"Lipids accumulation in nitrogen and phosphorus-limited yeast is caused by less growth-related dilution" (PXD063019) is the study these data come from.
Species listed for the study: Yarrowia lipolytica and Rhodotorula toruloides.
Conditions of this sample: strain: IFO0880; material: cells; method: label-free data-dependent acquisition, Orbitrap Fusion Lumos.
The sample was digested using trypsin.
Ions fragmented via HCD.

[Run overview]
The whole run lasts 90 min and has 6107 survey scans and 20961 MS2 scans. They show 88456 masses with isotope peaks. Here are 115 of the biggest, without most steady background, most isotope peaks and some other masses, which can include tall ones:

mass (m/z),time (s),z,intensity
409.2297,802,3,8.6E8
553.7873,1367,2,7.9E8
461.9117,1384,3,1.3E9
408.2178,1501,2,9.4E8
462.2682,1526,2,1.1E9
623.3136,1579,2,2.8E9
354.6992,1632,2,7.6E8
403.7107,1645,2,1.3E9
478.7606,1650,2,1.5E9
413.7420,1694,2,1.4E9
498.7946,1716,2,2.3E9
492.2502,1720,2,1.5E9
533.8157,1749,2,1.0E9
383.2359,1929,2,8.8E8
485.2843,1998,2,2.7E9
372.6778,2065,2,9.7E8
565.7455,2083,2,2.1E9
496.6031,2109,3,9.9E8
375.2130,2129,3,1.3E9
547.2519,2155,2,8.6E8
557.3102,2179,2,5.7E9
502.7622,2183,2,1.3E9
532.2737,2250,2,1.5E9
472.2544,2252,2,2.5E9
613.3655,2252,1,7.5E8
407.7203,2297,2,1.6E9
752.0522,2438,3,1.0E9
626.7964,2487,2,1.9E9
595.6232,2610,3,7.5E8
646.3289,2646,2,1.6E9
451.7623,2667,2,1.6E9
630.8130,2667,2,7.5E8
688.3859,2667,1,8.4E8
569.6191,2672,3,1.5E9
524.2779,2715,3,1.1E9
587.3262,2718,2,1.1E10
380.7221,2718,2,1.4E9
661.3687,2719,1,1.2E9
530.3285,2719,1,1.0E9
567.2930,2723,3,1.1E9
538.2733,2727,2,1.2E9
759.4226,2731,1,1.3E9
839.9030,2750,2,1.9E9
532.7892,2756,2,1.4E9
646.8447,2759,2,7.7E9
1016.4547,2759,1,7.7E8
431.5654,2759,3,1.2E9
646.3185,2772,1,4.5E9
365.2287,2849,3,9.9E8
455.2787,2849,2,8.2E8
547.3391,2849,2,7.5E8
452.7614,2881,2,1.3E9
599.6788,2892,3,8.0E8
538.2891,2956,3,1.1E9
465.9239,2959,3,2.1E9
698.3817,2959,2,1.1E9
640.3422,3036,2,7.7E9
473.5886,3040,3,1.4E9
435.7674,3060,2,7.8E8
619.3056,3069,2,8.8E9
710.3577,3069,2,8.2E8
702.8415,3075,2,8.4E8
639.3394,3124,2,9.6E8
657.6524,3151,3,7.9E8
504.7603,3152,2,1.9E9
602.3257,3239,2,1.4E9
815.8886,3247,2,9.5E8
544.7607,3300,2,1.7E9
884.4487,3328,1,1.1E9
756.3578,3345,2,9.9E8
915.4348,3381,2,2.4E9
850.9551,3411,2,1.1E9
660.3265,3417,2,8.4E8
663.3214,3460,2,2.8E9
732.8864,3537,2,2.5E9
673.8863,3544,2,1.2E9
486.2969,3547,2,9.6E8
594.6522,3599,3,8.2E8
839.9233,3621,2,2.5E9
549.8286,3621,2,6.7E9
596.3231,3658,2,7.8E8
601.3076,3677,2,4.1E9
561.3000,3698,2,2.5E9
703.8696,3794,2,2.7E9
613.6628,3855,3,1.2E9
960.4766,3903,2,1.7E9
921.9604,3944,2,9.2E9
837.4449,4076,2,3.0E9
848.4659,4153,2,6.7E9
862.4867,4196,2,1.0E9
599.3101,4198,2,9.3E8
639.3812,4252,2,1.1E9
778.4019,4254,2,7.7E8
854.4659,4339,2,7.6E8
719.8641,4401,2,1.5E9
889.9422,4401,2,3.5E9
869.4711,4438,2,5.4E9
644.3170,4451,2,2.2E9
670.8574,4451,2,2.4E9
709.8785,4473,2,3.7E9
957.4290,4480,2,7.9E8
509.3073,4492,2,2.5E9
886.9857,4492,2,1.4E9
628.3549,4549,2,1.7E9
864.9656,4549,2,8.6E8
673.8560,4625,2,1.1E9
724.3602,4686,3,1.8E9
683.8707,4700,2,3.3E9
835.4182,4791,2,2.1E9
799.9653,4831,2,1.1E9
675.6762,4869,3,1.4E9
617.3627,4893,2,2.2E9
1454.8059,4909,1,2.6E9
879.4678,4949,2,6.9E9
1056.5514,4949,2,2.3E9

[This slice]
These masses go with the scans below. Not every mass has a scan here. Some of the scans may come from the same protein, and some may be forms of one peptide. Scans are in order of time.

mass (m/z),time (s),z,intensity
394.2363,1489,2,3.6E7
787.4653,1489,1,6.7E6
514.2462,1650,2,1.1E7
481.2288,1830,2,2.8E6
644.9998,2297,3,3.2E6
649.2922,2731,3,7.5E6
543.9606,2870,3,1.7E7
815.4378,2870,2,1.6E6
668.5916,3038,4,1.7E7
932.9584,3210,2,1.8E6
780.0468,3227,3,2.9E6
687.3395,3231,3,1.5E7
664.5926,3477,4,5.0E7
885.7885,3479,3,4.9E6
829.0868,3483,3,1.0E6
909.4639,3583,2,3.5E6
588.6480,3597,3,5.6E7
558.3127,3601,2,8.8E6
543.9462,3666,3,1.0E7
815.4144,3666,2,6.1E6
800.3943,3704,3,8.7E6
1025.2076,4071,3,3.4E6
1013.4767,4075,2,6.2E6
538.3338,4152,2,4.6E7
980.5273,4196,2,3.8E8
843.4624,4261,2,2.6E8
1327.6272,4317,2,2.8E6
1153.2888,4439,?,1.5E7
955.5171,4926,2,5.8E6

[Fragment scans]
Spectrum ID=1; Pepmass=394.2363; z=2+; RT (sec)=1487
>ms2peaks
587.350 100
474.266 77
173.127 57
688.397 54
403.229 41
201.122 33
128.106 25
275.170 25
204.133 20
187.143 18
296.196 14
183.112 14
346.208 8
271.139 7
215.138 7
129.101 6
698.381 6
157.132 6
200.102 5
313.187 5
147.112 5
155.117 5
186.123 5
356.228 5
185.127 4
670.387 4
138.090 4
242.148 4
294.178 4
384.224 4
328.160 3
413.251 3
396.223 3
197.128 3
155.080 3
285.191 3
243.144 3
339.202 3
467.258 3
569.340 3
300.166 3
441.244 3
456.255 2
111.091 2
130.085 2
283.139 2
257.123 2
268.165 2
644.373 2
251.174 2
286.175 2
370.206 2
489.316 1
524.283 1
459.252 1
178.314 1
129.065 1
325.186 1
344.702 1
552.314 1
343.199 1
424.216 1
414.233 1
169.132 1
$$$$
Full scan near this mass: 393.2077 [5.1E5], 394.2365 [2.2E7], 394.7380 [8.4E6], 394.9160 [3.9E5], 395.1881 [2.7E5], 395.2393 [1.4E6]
Assignments: 587.35 is y7; 474.27 is y6; 173.13 is a2; 688.40 is y8; 403.23 is y5; 201.12 is b2; 275.17 is y3; 204.13 is y2; 187.14 is internal TL-CO; 296.20 is b3-H2O; 183.11 is b2-H2O; 346.21 is y4; 271.14 is internal AGAA; 215.14 is internal TL; 129.10 is y1-H2O; 157.13 is internal LA-CO; 200.10 is internal AGA; 313.19 is internal LAGA; 147.11 is y1; 186.12 is y2-H2O; 185.13 is internal LA; 670.39 is y8-H2O; 242.15 is internal LAG; 294.18 is y7++; 197.13 is internal TL-H2O; 130.09 is y1-NH3; 257.12 is internal GAAG; 268.17 is internal TLA-H2O; 286.18 is internal TLA; 129.07 is internal AG; 344.70 is y8++; 343.20 is internal TLAG
Match: VTLAGAAGK (confident)

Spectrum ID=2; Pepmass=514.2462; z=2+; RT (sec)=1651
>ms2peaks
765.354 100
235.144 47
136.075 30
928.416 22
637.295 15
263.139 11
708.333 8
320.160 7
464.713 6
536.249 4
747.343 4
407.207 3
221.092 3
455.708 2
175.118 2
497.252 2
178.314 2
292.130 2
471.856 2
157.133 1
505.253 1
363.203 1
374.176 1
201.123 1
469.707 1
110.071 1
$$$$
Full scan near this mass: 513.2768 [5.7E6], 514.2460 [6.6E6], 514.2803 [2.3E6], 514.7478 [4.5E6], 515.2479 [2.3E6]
Assignments: 765.35 is y7; 235.14 is a2; 136.08 is Imm-Y; 928.42 is y8; 637.30 is y5; 263.14 is b2; 708.33 is y6; 320.16 is b3; 464.71 is y8++; 536.25 is y4; 747.34 is y7-H2O; 407.21 is y3; 221.09 is internal YG; 455.71 is y8-H2O++; 175.12 is y1; 292.13 is internal YGA; 374.18 is y7-H2O++
Match: VYGATEMTR (confident)

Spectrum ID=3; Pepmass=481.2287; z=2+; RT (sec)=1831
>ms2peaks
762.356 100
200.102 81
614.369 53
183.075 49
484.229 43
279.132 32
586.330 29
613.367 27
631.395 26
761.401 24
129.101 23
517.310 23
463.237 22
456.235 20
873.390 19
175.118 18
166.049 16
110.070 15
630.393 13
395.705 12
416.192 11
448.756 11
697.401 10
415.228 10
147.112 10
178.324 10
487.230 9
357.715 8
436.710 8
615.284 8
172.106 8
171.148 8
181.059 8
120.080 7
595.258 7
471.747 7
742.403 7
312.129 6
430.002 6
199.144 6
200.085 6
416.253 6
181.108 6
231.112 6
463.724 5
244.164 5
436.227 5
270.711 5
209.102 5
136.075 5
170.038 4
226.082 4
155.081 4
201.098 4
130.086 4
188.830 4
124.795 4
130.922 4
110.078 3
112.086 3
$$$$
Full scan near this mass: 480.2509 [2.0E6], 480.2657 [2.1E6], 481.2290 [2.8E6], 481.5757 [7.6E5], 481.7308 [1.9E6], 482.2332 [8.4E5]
Assignments: -
Match: no peptide assigned

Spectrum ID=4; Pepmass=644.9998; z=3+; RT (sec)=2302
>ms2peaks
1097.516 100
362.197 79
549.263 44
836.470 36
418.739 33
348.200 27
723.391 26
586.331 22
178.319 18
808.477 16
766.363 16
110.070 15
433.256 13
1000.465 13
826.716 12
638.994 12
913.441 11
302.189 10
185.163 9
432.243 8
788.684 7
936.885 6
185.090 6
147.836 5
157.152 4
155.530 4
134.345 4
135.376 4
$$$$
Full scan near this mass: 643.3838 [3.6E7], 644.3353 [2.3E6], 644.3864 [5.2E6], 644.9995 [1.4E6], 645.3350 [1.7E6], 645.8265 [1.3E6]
Assignments: 1097.52 is y11; 362.20 is b7++; 549.26 is y11++; 836.47 is b8; 418.74 is b8++; 348.20 is internal HLP; 723.39 is b7; 586.33 is b6; 808.48 is a8; 766.36 is y8; 110.07 is Imm-H; 1000.47 is y10; 638.99 is parent-H2O+++; 913.44 is y9; 185.09 is internal PS
Match: RVTATGHLPSFSTTSSAGR (probable)

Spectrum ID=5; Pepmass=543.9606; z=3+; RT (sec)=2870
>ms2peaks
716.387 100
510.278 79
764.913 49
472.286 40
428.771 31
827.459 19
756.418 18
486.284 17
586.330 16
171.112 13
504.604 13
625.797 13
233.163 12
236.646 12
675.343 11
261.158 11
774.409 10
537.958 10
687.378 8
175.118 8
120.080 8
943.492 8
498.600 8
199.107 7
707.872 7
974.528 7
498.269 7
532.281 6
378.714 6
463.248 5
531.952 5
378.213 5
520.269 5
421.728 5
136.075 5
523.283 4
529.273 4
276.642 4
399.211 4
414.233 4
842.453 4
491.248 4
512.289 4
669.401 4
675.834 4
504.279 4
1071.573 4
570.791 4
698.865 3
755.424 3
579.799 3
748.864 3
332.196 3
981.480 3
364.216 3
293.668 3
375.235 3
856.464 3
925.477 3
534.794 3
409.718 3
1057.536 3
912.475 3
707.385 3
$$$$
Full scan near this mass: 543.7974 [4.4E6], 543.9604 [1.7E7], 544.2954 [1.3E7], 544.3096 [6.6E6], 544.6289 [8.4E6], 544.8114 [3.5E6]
Assignments: 716.39 is y13++; 510.28 is y14+++; 764.91 is y14++; 472.29 is y4; 586.33 is y5; 171.11 is a2; 236.65 is y4++; 774.41 is y7; 537.96 is parent-H2O+++; 687.38 is y6; 175.12 is y1; 120.08 is Imm-F; 943.49 is b9; 199.11 is b2; 707.87 is y13-NH3++; 974.53 is y9; 463.25 is b9-H2O++; 1071.57 is y10; 570.79 is b11-H2O++; 579.80 is b11++; 293.67 is y5++; 375.24 is y3; 856.46 is b8; 925.48 is b9-H2O; 707.39 is y13-H2O++
Match: TPGFRPSLSTNPSLR (confident)

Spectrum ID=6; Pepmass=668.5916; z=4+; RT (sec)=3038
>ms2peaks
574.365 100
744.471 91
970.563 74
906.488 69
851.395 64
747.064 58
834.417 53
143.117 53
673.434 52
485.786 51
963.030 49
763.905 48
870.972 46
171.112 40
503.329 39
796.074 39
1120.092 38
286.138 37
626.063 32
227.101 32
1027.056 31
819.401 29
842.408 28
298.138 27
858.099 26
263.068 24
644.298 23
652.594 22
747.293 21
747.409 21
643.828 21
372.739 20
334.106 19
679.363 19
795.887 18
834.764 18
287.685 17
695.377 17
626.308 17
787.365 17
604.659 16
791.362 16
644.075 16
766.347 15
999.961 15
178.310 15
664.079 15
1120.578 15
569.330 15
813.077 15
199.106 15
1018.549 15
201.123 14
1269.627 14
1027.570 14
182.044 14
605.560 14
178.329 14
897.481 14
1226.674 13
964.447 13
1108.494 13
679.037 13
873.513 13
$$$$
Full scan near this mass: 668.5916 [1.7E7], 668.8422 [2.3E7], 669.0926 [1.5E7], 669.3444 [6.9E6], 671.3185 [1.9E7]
Assignments: 574.37 is y5; 744.47 is y7; 970.56 is y9; 906.49 is y16++; 851.40 is b15++; 747.06 is y20+++; 834.42 is y22+++; 143.12 is a2; 673.43 is y6; 485.79 is y9++; 963.03 is y17++; 763.91 is y13++; 870.97 is y15++; 171.11 is b2; 503.33 is y4; 796.07 is y21+++; 1120.09 is y20++; 286.14 is b3; 626.06 is y22++++; 227.10 is internal PE; 1027.06 is y18++; 298.14 is internal PEA; 858.10 is y23+++; 263.07 is internal DM[+15.9949]; 652.59 is parent-CH4SO++++; 747.29 is b7; 643.83 is y23++++; 372.74 is y7++; 334.11 is internal ADM[+15.9949]; 287.69 is y5++; 695.38 is y12++; 787.37 is b14++; 604.66 is y16+++; 644.08 is y23++++ iso1; 999.96 is b18++; 199.11 is internal PE-CO; 1018.55 is y18-NH3++; 201.12 is internal SI; 897.48 is y16-H2O++; 1226.67 is y11; 964.45 is b17++; 873.51 is y8
Match: VADM[+15.9949]GEQLATIHYQQPEAVASIRK (confident)

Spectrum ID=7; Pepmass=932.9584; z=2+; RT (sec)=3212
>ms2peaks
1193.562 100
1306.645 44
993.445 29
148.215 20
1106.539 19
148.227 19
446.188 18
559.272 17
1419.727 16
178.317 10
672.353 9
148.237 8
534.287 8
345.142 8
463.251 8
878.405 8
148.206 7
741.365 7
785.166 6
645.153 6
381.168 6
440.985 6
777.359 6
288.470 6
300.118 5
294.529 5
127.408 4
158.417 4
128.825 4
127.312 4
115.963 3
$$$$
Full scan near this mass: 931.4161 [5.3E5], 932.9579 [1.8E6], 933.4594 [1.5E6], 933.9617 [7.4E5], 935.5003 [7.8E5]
Assignments: 1193.56 is y11; 1306.65 is y12; 993.45 is y9; 1106.54 is y10; 446.19 is b4; 559.27 is b5; 1419.73 is y13; 672.35 is b6; 534.29 is y5; 345.14 is internal SEQ; 463.25 is y4; 300.12 is b3-H2O
Match: TSEQLISLDTQN[+0.9840]ATTNK (likely); TSEQLISLDTQ[+0.9840]NATTNK (unlikely)
The peaks do not settle the modification site.

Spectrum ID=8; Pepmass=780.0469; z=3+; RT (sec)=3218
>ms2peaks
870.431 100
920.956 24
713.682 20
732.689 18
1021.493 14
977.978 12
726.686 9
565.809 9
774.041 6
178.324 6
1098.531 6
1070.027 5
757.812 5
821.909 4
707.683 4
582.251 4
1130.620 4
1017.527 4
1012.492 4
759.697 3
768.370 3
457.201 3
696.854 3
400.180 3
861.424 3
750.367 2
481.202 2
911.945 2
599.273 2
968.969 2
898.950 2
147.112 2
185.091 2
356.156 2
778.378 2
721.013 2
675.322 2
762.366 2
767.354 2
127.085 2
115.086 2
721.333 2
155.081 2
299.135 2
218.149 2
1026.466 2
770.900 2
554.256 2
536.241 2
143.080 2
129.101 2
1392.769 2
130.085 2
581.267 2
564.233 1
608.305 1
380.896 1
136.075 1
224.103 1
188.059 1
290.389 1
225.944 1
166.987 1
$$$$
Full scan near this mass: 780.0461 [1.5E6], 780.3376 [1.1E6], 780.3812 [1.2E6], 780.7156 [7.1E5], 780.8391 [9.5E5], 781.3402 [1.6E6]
Assignments: 870.43 is y16++; 920.96 is y17++; 713.68 is y20+++; 732.69 is y21+++; 1021.49 is y19++; 977.98 is y18++; 565.81 is y11++; 774.04 is parent-H2O+++; 1098.53 is y21++; 1070.03 is y20++; 821.91 is y15++; 582.25 is b7-NH3; 1130.62 is y11; 1017.53 is y10; 1012.49 is y19-H2O++; 696.85 is y13++; 400.18 is internal PSNT; 861.42 is y16-H2O++; 481.20 is b6-NH3; 911.95 is y17-H2O++; 599.27 is b7; 968.97 is y18-H2O++; 147.11 is y1; 185.09 is internal PS; 356.16 is internal GPSN; 778.38 is y14++; 127.09 is internal GP-CO; 115.09 is a2; 155.08 is internal GP; 299.14 is internal PSN; 218.15 is y2; 143.08 is b2; 129.10 is y1-H2O; 130.09 is y1-NH3; 581.27 is b7-H2O; 136.08 is Imm-Y
Match: AAGPSNTPSYFDLPRPSSSSTAK (confident)

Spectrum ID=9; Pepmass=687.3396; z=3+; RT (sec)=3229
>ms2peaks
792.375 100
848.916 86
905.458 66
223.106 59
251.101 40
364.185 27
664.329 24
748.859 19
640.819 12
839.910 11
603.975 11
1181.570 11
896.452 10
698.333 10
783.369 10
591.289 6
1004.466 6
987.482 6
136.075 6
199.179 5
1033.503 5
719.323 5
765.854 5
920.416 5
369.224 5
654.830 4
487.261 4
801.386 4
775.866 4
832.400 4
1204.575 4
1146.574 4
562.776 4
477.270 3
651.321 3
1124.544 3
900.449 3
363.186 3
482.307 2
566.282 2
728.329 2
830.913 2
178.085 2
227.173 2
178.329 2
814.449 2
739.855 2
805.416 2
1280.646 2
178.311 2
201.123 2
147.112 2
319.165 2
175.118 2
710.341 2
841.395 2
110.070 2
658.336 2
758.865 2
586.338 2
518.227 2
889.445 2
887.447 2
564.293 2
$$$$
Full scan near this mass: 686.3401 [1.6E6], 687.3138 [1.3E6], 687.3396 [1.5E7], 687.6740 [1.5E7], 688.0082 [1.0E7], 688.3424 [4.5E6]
Assignments: 792.38 is y15++; 848.92 is y16++; 905.46 is y17++; 223.11 is a2; 251.10 is b2; 364.19 is b3; 664.33 is y6; 748.86 is y14++; 640.82 is y12++; 839.91 is y16-H2O++; 603.98 is y17+++; 1181.57 is y11; 896.45 is y17-H2O++; 698.33 is y13++; 783.37 is y7-H2O; 591.29 is y11++; 987.48 is y9; 136.08 is Imm-Y; 199.18 is internal LL-CO; 801.39 is y7; 562.78 is y10++; 477.27 is b4; 1124.54 is y10; 900.45 is y8; 363.19 is y3; 566.28 is y16+++; 227.17 is internal LL; 739.86 is y14-H2O++; 1280.65 is y12; 201.12 is internal LS; 147.11 is y1; 110.07 is Imm-H; 518.23 is internal PGFTD; 564.29 is b5
Match: SYLLSTDVGHSVHPGFTDK (confident)

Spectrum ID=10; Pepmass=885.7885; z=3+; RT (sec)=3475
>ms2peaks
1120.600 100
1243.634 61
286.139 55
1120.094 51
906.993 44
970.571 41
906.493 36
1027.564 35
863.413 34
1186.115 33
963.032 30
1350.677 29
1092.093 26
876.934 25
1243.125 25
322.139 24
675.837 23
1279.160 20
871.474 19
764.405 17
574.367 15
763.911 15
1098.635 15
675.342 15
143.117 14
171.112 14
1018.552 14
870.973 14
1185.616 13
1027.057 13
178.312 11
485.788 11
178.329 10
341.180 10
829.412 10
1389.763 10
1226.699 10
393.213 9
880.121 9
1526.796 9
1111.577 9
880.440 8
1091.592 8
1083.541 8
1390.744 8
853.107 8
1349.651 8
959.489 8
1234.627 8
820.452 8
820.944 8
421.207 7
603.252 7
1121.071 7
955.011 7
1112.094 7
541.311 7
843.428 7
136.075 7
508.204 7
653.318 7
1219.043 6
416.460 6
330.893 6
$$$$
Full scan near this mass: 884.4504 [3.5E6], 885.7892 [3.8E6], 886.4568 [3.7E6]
Against scan 6, this peptide measures about 15.99 Da lighter. Shared peaks include that scan's y9++, y11, y13++, y15++, y16++, y17++, y18++ and y20++.
Assignments: 1120.60 is y20++ iso1; 1243.63 is y22++ iso1; 286.14 is b3; 1120.09 is y20++; 906.99 is y16++ iso1; 970.57 is y9; 906.49 is y16++; 1186.12 is y21++ iso1; 963.03 is y17++; 1243.13 is y22++; 871.47 is y15++ iso1; 574.37 is y5; 763.91 is y13++; 1098.64 is y10; 143.12 is a2; 171.11 is b2; 1018.55 is y18-NH3++; 870.97 is y15++; 1185.62 is y21++; 1027.06 is y18++; 485.79 is y9++; 1389.76 is y12; 1226.70 is y11; 880.12 is parent-NH3+++; 1526.80 is y13; 1111.58 is y20-NH3++; 1091.59 is y19++; 1234.63 is y22-NH3++; 820.45 is y14++; 603.25 is b6; 541.31 is y10-NH3++; 136.08 is Imm-Y
Match: VADMGEQLATIHYQQPEAVASIRK (confident)

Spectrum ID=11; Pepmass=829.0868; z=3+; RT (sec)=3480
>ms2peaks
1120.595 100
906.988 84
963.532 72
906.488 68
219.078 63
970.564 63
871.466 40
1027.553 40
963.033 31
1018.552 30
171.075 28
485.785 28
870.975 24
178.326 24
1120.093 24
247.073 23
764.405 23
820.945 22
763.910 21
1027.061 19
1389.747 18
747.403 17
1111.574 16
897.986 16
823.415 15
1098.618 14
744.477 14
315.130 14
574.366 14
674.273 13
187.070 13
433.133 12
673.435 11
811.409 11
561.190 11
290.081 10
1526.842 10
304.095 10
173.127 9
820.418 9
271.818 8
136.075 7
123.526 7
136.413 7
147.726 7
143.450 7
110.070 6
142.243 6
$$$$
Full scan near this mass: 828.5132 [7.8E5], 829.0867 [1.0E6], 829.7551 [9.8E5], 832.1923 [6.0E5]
Against scan 10, the neutral mass is about 170.11 Da lighter. Recurring here: that scan's y10, y12, y13++, y15++, y16++, y17++, y18++ and y20++.
Assignments: 906.99 is y16++ iso1; 906.49 is y16++; 219.08 is a2; 970.56 is y9; 1027.55 is y18++ iso1; 963.03 is y17++; 1018.55 is y18-NH3++; 485.79 is y9++; 870.98 is y15++; 1120.09 is y20++; 247.07 is b2; 764.41 is y13++ iso1; 763.91 is y13++; 1027.06 is y18++; 1389.75 is y12; 1111.57 is y20-NH3++; 897.99 is y16-NH3++; 823.42 is parent-NH3+++; 1098.62 is y10; 744.48 is y7; 315.13 is internal GEQ; 574.37 is y5; 674.27 is b6; 187.07 is internal GE; 433.13 is b4; 673.44 is y6; 561.19 is b5; 304.10 is b3; 136.08 is Imm-Y; 110.07 is Imm-H
Match: DMGEQLATIHYQQPEAVASIRK (confident)

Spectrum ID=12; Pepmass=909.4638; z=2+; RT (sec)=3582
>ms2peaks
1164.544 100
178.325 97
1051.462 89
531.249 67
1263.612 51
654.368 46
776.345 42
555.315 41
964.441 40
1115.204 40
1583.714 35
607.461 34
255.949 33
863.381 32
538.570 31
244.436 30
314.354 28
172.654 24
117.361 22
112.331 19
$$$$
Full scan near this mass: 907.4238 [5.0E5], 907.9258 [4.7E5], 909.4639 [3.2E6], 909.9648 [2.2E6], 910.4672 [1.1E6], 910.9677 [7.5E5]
Assignments: 1164.54 is y12; 1051.46 is y11; 531.25 is y5; 1263.61 is y13; 776.35 is y8; 555.32 is b6; 863.38 is y9
Match: AAVEALVLSTSSSAPSDGR (probable)

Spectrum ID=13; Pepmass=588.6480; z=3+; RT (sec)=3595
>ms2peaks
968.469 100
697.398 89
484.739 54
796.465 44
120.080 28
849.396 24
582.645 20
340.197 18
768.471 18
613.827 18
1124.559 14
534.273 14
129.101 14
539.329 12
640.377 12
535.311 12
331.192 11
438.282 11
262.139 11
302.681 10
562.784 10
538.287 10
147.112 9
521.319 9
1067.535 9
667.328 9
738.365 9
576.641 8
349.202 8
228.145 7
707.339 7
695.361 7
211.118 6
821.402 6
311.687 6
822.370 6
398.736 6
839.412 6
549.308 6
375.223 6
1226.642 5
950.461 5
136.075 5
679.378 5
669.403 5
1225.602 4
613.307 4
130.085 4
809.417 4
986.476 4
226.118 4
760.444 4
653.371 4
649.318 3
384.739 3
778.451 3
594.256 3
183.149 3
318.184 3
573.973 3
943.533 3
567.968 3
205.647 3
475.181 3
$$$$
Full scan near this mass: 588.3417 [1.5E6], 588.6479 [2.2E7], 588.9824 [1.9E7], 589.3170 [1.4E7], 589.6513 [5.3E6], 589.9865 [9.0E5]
Assignments: -
Match: no confident match

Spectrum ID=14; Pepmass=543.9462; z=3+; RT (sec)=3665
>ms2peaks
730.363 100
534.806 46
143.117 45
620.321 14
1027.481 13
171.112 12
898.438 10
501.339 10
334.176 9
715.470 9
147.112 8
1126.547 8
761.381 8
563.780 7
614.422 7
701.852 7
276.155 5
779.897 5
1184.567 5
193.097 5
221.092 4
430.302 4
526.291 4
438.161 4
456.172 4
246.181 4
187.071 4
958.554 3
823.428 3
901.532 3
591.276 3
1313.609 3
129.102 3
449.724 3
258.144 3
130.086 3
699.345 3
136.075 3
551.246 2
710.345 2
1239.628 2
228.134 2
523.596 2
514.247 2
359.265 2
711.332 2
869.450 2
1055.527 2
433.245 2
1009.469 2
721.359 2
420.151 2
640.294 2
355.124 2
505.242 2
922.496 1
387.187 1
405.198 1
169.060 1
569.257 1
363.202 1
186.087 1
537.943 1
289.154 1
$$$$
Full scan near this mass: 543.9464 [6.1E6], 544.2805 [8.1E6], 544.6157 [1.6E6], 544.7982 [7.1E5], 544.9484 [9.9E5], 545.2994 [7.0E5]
Assignments: 730.36 is y12++; 143.12 is a2; 620.32 is y10++; 1027.48 is y8; 171.11 is b2; 898.44 is y7; 334.18 is internal GYL; 147.11 is y1; 1126.55 is y9; 761.38 is y6; 563.78 is y9++; 701.85 is y11++; 276.16 is y2; 779.90 is y13++; 193.10 is internal GY-CO; 221.09 is internal GY; 591.28 is y4; 129.10 is y1-H2O; 449.72 is y7++; 258.14 is y2-H2O; 130.09 is y1-NH3; 136.08 is Imm-Y; 1239.63 is y10; 228.13 is b3; 514.25 is y8++; 869.45 is b8; 433.25 is internal VGYL; 1009.47 is y8-H2O; 721.36 is y12-H2O++; 505.24 is y8-H2O++; 387.19 is y3-H2O; 405.20 is y3; 537.94 is parent-H2O+++
Match: AVGYLVEHGLWEEK (confident)

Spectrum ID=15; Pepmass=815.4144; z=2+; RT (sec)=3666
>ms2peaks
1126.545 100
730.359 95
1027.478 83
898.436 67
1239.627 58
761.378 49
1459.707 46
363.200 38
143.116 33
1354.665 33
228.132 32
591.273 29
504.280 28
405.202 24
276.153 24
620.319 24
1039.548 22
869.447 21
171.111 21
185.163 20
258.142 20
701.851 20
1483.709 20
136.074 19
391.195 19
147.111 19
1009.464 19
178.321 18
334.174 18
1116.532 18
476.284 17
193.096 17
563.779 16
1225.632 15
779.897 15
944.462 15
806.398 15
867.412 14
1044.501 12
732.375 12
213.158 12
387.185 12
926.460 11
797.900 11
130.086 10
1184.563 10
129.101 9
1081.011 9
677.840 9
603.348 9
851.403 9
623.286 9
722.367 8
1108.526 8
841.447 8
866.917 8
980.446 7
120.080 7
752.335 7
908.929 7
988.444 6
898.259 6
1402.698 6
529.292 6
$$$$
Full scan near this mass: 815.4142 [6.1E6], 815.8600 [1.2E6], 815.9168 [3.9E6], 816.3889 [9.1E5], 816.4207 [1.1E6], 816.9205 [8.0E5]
Same neutral mass as scan 14, in a different charge state and at about the same time. The peaks in common include scan 14's y8, y9, y9++, y10, y10++, y11++, y12++ and y13++.
Assignments: 1126.55 is y9; 730.36 is y12++; 1027.48 is y8; 898.44 is y7; 1239.63 is y10; 761.38 is y6; 1459.71 is y12; 363.20 is a4; 143.12 is a2; 1354.67 is b12; 228.13 is b3; 591.27 is y4; 504.28 is b5; 405.20 is y3; 276.15 is y2; 620.32 is y10++; 1039.55 is b10; 869.45 is b8; 171.11 is b2; 185.16 is internal LV-CO; 258.14 is y2-H2O; 701.85 is y11++; 1483.71 is b13; 136.07 is Imm-Y; 391.20 is b4; 147.11 is y1; 1009.46 is y8-H2O; 334.17 is internal GYL; 476.28 is a5; 563.78 is y9++; 1225.63 is b11; 779.90 is y13++; 806.40 is parent-H2O++; 213.16 is internal LV; 387.19 is y3-H2O; 926.46 is b9; 130.09 is y1-NH3; 129.10 is y1-H2O; 677.84 is b12++; 603.35 is b6; 1108.53 is y9-H2O; 841.45 is a8; 1402.70 is y11
Match: AVGYLVEHGLWEEK (confident)

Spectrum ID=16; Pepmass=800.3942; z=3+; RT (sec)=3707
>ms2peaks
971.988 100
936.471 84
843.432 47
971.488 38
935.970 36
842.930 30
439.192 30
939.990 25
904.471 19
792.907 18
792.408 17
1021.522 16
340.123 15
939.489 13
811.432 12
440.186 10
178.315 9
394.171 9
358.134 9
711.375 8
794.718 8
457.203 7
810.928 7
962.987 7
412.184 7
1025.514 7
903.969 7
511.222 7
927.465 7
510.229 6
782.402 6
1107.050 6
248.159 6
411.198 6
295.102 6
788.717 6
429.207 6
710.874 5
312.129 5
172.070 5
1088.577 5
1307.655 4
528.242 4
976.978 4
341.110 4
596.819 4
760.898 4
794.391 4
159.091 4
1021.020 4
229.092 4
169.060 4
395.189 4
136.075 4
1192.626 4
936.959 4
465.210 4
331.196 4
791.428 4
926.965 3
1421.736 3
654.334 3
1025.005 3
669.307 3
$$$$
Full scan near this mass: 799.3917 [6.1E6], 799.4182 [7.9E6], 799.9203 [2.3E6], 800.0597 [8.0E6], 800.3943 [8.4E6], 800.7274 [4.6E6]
Assignments: 971.99 is y17++ iso1; 936.47 is y16++ iso1; 843.43 is y15++ iso1; 971.49 is y17++; 935.97 is y16++; 842.93 is y15++; 439.19 is b5-H2O; 939.99 is y17-CH4SO++ iso1; 904.47 is y16-CH4SO++ iso1; 792.91 is y14++ iso1; 792.41 is y14++; 1021.52 is y18++ iso1; 340.12 is b4-H2O; 939.49 is y17-CH4SO++; 811.43 is y15-CH4SO++ iso1; 358.13 is b4; 711.38 is y13++ iso1; 457.20 is b5; 810.93 is y15-CH4SO++; 903.97 is y16-CH4SO++; 927.47 is y16-NH3++; 510.23 is b6-H2O; 248.16 is y2; 429.21 is a5; 710.87 is y13++; 1088.58 is y10-NH3; 1307.66 is y12; 528.24 is b6; 341.11 is b4-NH3; 596.82 is y11++; 794.39 is parent-NH3+++; 159.09 is Imm-W; 1021.02 is y18++; 229.09 is internal GGN; 169.06 is b2-H2O; 395.19 is y3; 136.08 is Imm-Y; 1192.63 is y11; 331.20 is y3-CH4SO; 791.43 is y7; 926.97 is y16-H2O++; 654.33 is y12++
Match: EGGNVAWTYLDSTGRPTVVM[+15.9949]TK via the M+1 peak (confident)

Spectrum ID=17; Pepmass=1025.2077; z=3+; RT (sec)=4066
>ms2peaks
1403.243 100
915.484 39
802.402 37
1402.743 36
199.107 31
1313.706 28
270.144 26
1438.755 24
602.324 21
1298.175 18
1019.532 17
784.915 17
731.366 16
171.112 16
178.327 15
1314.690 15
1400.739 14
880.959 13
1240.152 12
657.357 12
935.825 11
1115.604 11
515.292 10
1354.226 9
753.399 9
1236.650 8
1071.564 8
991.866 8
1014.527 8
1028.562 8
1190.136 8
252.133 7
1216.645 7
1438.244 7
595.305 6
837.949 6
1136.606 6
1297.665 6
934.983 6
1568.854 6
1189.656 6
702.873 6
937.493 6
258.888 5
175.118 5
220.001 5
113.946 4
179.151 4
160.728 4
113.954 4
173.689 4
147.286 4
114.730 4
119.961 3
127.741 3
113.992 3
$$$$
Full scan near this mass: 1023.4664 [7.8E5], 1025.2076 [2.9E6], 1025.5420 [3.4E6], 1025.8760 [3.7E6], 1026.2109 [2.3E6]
Assignments: 1403.24 is y28++ iso1; 915.48 is y9; 802.40 is y8; 1402.74 is y28++; 199.11 is b2; 1313.71 is y13; 270.14 is b3; 602.32 is y6; 1298.18 is y26++ iso1; 1019.53 is parent-NH3+++; 784.92 is y16++; 731.37 is y7; 171.11 is a2; 1400.74 is y14; 880.96 is b18++; 1240.15 is y25++; 657.36 is y13++; 1115.60 is y11; 515.29 is y5; 1354.23 is y27++; 753.40 is b15++; 1236.65 is b25++; 1071.56 is b22-NH3++; 1014.53 is b21-H2O++; 1028.56 is y10; 252.13 is b3-H2O; 1216.65 is y12; 1438.24 is y29++; 595.31 is b6; 1136.61 is b23++; 1297.67 is y26++; 702.87 is b14++; 175.12 is y1
Match: TPAPLDTSVRPAPTTPASPTSILAESPTAAR (confident)

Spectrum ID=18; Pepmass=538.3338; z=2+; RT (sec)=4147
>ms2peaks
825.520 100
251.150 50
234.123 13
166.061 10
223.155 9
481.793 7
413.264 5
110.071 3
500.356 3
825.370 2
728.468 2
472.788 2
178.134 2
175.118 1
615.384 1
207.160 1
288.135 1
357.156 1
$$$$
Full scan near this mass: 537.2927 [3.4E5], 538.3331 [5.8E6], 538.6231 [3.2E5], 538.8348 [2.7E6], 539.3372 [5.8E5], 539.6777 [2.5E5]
Assignments: 825.52 is y7; 251.15 is b2; 223.16 is a2; 481.79 is y8++; 413.26 is y7++; 110.07 is Imm-H; 500.36 is y4; 728.47 is y6; 472.79 is y8-H2O++; 175.12 is y1; 615.38 is y5
Match: LHPLDLLVR (confident)

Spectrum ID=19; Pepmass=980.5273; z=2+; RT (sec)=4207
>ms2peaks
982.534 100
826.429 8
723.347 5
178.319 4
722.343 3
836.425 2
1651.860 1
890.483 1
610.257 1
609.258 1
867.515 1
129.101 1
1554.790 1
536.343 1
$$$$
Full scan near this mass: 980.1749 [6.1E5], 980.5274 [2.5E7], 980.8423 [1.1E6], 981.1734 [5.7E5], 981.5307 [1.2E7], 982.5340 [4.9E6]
Assignments: 982.53 is b8; 826.43 is b7; 129.10 is y1-H2O
Match: ETRPDVKRM[+15.9949]LTEEVLK (possible)

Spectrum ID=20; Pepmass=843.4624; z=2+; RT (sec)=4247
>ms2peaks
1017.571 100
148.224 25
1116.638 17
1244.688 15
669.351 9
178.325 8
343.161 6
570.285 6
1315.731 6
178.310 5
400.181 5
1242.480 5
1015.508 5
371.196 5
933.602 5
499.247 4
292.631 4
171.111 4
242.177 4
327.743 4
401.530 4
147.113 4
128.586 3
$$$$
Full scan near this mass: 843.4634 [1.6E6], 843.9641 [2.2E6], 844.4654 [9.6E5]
Assignments: 1017.57 is y8; 1116.64 is y9; 1244.69 is y10; 669.35 is b7; 343.16 is internal AAEA; 570.29 is b6; 1315.73 is y11; 400.18 is internal AEAQ; 371.20 is b4; 171.11 is b2
Match: VAAEAQVPLQEYLVR (probable)

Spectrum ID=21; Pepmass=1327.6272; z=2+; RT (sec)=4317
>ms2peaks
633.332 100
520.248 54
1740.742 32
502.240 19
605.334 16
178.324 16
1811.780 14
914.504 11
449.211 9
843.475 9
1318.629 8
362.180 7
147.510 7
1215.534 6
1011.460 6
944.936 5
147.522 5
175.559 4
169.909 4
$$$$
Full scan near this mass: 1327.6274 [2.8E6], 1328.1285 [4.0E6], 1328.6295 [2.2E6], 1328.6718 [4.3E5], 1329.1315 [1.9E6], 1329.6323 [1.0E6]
Assignments: 633.33 is b6; 520.25 is b5; 1740.74 is y18; 502.24 is b5-H2O; 605.33 is a6; 1811.78 is y19; 914.50 is b9; 449.21 is b4; 843.48 is b8; 362.18 is b3; 1011.46 is y21++
Match: [-17.0265]-QLHSAIPIAPESAGGGGDMSFSTSTPR (possible)

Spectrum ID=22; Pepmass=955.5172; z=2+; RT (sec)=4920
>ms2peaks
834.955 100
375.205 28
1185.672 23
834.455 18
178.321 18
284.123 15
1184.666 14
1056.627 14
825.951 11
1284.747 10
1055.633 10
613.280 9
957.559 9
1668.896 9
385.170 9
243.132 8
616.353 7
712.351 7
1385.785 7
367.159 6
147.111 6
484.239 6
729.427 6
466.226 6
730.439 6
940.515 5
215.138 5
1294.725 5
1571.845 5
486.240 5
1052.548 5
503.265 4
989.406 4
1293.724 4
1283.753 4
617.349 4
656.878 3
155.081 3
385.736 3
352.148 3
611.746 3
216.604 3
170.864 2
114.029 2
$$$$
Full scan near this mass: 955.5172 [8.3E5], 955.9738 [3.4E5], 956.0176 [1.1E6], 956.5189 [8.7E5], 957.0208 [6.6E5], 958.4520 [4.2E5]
Assignments: 375.21 is y3; 834.46 is y15++; 284.12 is internal EPG; 1184.67 is y10; 825.95 is y15-NH3++; 1055.63 is y9; 613.28 is internal PGETVE; 385.17 is internal PGET; 243.13 is b2; 616.35 is y5; 147.11 is y1; 484.24 is internal PGETV; 729.43 is y6; 215.14 is a2; 486.24 is y4-NH3; 503.27 is y4; 1283.75 is y11
Match: IEPGETVEVQVLLQPMK (confident)

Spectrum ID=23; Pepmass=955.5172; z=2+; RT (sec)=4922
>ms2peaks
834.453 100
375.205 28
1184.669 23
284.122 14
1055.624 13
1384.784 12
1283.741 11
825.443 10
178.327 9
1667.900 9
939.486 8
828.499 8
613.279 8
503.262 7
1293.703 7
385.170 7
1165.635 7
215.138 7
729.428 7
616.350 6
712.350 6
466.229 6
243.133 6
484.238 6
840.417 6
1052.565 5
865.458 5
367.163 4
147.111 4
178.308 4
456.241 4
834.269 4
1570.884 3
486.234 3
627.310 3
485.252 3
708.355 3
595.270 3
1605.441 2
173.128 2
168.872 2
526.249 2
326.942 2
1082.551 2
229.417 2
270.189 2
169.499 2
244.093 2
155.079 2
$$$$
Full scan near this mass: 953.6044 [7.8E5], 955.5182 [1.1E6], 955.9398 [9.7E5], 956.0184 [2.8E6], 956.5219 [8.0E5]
Same precursor as scan 22 and at about the same time. Recurring here: scan 22's y3, y4, y5, y6, y9, y10, y11 and y15++.
Assignments: 834.45 is y15++; 375.21 is y3; 1184.67 is y10; 284.12 is internal EPG; 1055.62 is y9; 1384.78 is y12; 1283.74 is y11; 825.44 is y15-H2O++; 1667.90 is y15; 828.50 is y7; 613.28 is internal PGETVE; 503.26 is y4; 385.17 is internal PGET; 215.14 is a2; 729.43 is y6; 616.35 is y5; 243.13 is b2; 484.24 is internal PGETV; 147.11 is y1; 456.24 is internal VEVQ; 486.23 is y4-NH3; 485.25 is y4-H2O; 708.36 is b7-H2O; 526.25 is b5
Match: IEPGETVEVQVLLQPMK (confident)

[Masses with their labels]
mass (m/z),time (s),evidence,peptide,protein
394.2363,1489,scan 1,VTLAGAAGK,aspartyl aminopeptidase (A0A0K3CL40)
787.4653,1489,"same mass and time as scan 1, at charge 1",VTLAGAAGK,aspartyl aminopeptidase (A0A0K3CL40)
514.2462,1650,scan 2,VYGATEMTR,BY PROTMAP: gi|472583341|gb|EMS20984.1| ribonuclease III [Rhodosporidium toruloides NP11] gi|647401870|emb|CDR48225.1| RHTO0S16e03950g1_1 [Rhodosporidium toruloides] (A0A0K3C9D9)
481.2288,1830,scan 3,not assigned,-
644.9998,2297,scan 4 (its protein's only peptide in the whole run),RVTATGHLPSFSTTSSAGR,Alpha/Beta hydrolase fold (A0A0K3CQP9) (rests on one peptide)
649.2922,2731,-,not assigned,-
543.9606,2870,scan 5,TPGFRPSLSTNPSLR,BY PROTMAP: gi|472584887|gb|EMS22462.1| PH domain containing protein [Rhodosporidium toruloides NP11] gi|647400978|emb|CDR46885.1| RHTO0S13e02916g1_1 [Rhodosporidium toruloides] (A0A0K3CVZ1)
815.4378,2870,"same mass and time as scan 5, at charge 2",TPGFRPSLSTNPSLR,BY PROTMAP: gi|472584887|gb|EMS22462.1| PH domain containing protein [Rhodosporidium toruloides NP11] gi|647400978|emb|CDR46885.1| RHTO0S13e02916g1_1 [Rhodosporidium toruloides] (A0A0K3CVZ1)
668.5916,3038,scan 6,VADM[+15.9949]GEQLATIHYQQPEAVASIRK,Dolichyl-diphosphooligosaccharide--protein glycosyltransferase subunit 1 (A0A0K3CAT3)
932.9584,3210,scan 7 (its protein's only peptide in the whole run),TSEQLISLDTQN[+0.9840]ATTNK (site uncertain),60S ribosomal export protein NMD3 (A0A061BCY8) (rests on one peptide)
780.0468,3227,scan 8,AAGPSNTPSYFDLPRPSSSSTAK,BY PROTMAP: gi|472584887|gb|EMS22462.1| PH domain containing protein [Rhodosporidium toruloides NP11] gi|647400978|emb|CDR46885.1| RHTO0S13e02916g1_1 [Rhodosporidium toruloides] (A0A0K3CVZ1)
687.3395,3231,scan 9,SYLLSTDVGHSVHPGFTDK,aspartyl aminopeptidase (A0A0K3CL40)
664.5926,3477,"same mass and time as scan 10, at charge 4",VADMGEQLATIHYQQPEAVASIRK,Dolichyl-diphosphooligosaccharide--protein glycosyltransferase subunit 1 (A0A0K3CAT3)
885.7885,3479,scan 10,VADMGEQLATIHYQQPEAVASIRK,Dolichyl-diphosphooligosaccharide--protein glycosyltransferase subunit 1 (A0A0K3CAT3)
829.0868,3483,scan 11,DMGEQLATIHYQQPEAVASIRK,Dolichyl-diphosphooligosaccharide--protein glycosyltransferase subunit 1 (A0A0K3CAT3)
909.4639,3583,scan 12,AAVEALVLSTSSSAPSDGR,aspartyl aminopeptidase (A0A0K3CL40)
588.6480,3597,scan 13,not assigned,-
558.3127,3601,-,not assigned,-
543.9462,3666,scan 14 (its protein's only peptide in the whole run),AVGYLVEHGLWEEK,ATP-dependent DNA helicase II subunit 1 (A0A061B2Q0) (rests on one peptide)
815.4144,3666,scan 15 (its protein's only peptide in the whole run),AVGYLVEHGLWEEK,ATP-dependent DNA helicase II subunit 1 (A0A061B2Q0) (rests on one peptide)
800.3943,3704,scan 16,EGGNVAWTYLDSTGRPTVVM[+15.9949]TK via the M+1 peak,Dolichyl-diphosphooligosaccharide--protein glycosyltransferase subunit 1 (A0A0K3CAT3)
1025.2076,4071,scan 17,TPAPLDTSVRPAPTTPASPTSILAESPTAAR,BY PROTMAP: gi|472584887|gb|EMS22462.1| PH domain containing protein [Rhodosporidium toruloides NP11] gi|647400978|emb|CDR46885.1| RHTO0S13e02916g1_1 [Rhodosporidium toruloides] (A0A0K3CVZ1)
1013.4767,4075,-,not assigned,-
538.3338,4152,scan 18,LHPLDLLVR,BY PROTMAP: gi|472583341|gb|EMS20984.1| ribonuclease III [Rhodosporidium toruloides NP11] gi|647401870|emb|CDR48225.1| RHTO0S16e03950g1_1 [Rhodosporidium toruloides] (A0A0K3C9D9)
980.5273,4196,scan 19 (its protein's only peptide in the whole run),ETRPDVKRM[+15.9949]LTEEVLK (uncertain),"RHTO0S20e01552g1_1 (A0A061BHF0), if the peptide is right (rests on one peptide)"
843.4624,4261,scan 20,VAAEAQVPLQEYLVR,aspartyl aminopeptidase (A0A0K3CL40)
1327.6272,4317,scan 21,[-17.0265]-QLHSAIPIAPESAGGGGDMSFSTSTPR (uncertain),"BY PROTMAP: gi|472583341|gb|EMS20984.1| ribonuclease III [Rhodosporidium toruloides NP11] gi|647401870|emb|CDR48225.1| RHTO0S16e03950g1_1 [Rhodosporidium toruloides] (A0A0K3C9D9), if the peptide is right"
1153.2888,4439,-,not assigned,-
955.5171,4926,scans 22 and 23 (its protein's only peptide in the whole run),IEPGETVEVQVLLQPMK,RHTO0S12e01816g1_1 (A0A061BEB3) (rests on one peptide)

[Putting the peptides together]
- Scans 1, 9, 12 and 20: 4 peptides of aspartyl aminopeptidase (FGENESH: predicted gene_9.382, A0A0K3CL40). These scans cover residues 141-149, 289-307, 361-379 and 415-429 of its 496 residues.
- Scans 2 and 18: 2 peptides of BY PROTMAP: gi|472583341|gb|EMS20984.1| ribonuclease III [Rhodosporidium toruloides NP11] gi|647401870|emb|CDR48225.1| RHTO0S16e03950g1_1 [Rhodosporidium toruloides] (FGENESH: predicted gene_2.170, A0A0K3C9D9). These scans cover residues 395-403 and 427-435 of its 540 residues. Scan 21 may belong here too.
- Scans 5, 8 and 17: 3 peptides of BY PROTMAP: gi|472584887|gb|EMS22462.1| PH domain containing protein [Rhodosporidium toruloides NP11] gi|647400978|emb|CDR46885.1| RHTO0S13e02916g1_1 [Rhodosporidium toruloides] (FGENESH: predicted gene_18.13, A0A0K3CVZ1). These scans cover residues 497-511, 552-574 and 714-744 of its 1055 residues.
- Scans 6, 10, 11 and 16: 3 peptides of Dolichyl-diphosphooligosaccharide--protein glycosyltransferase subunit 1 (FGENESH: predicted gene_3.69, A0A0K3CAT3). These scans cover residues 219-242 and 440-461 of its 515 residues.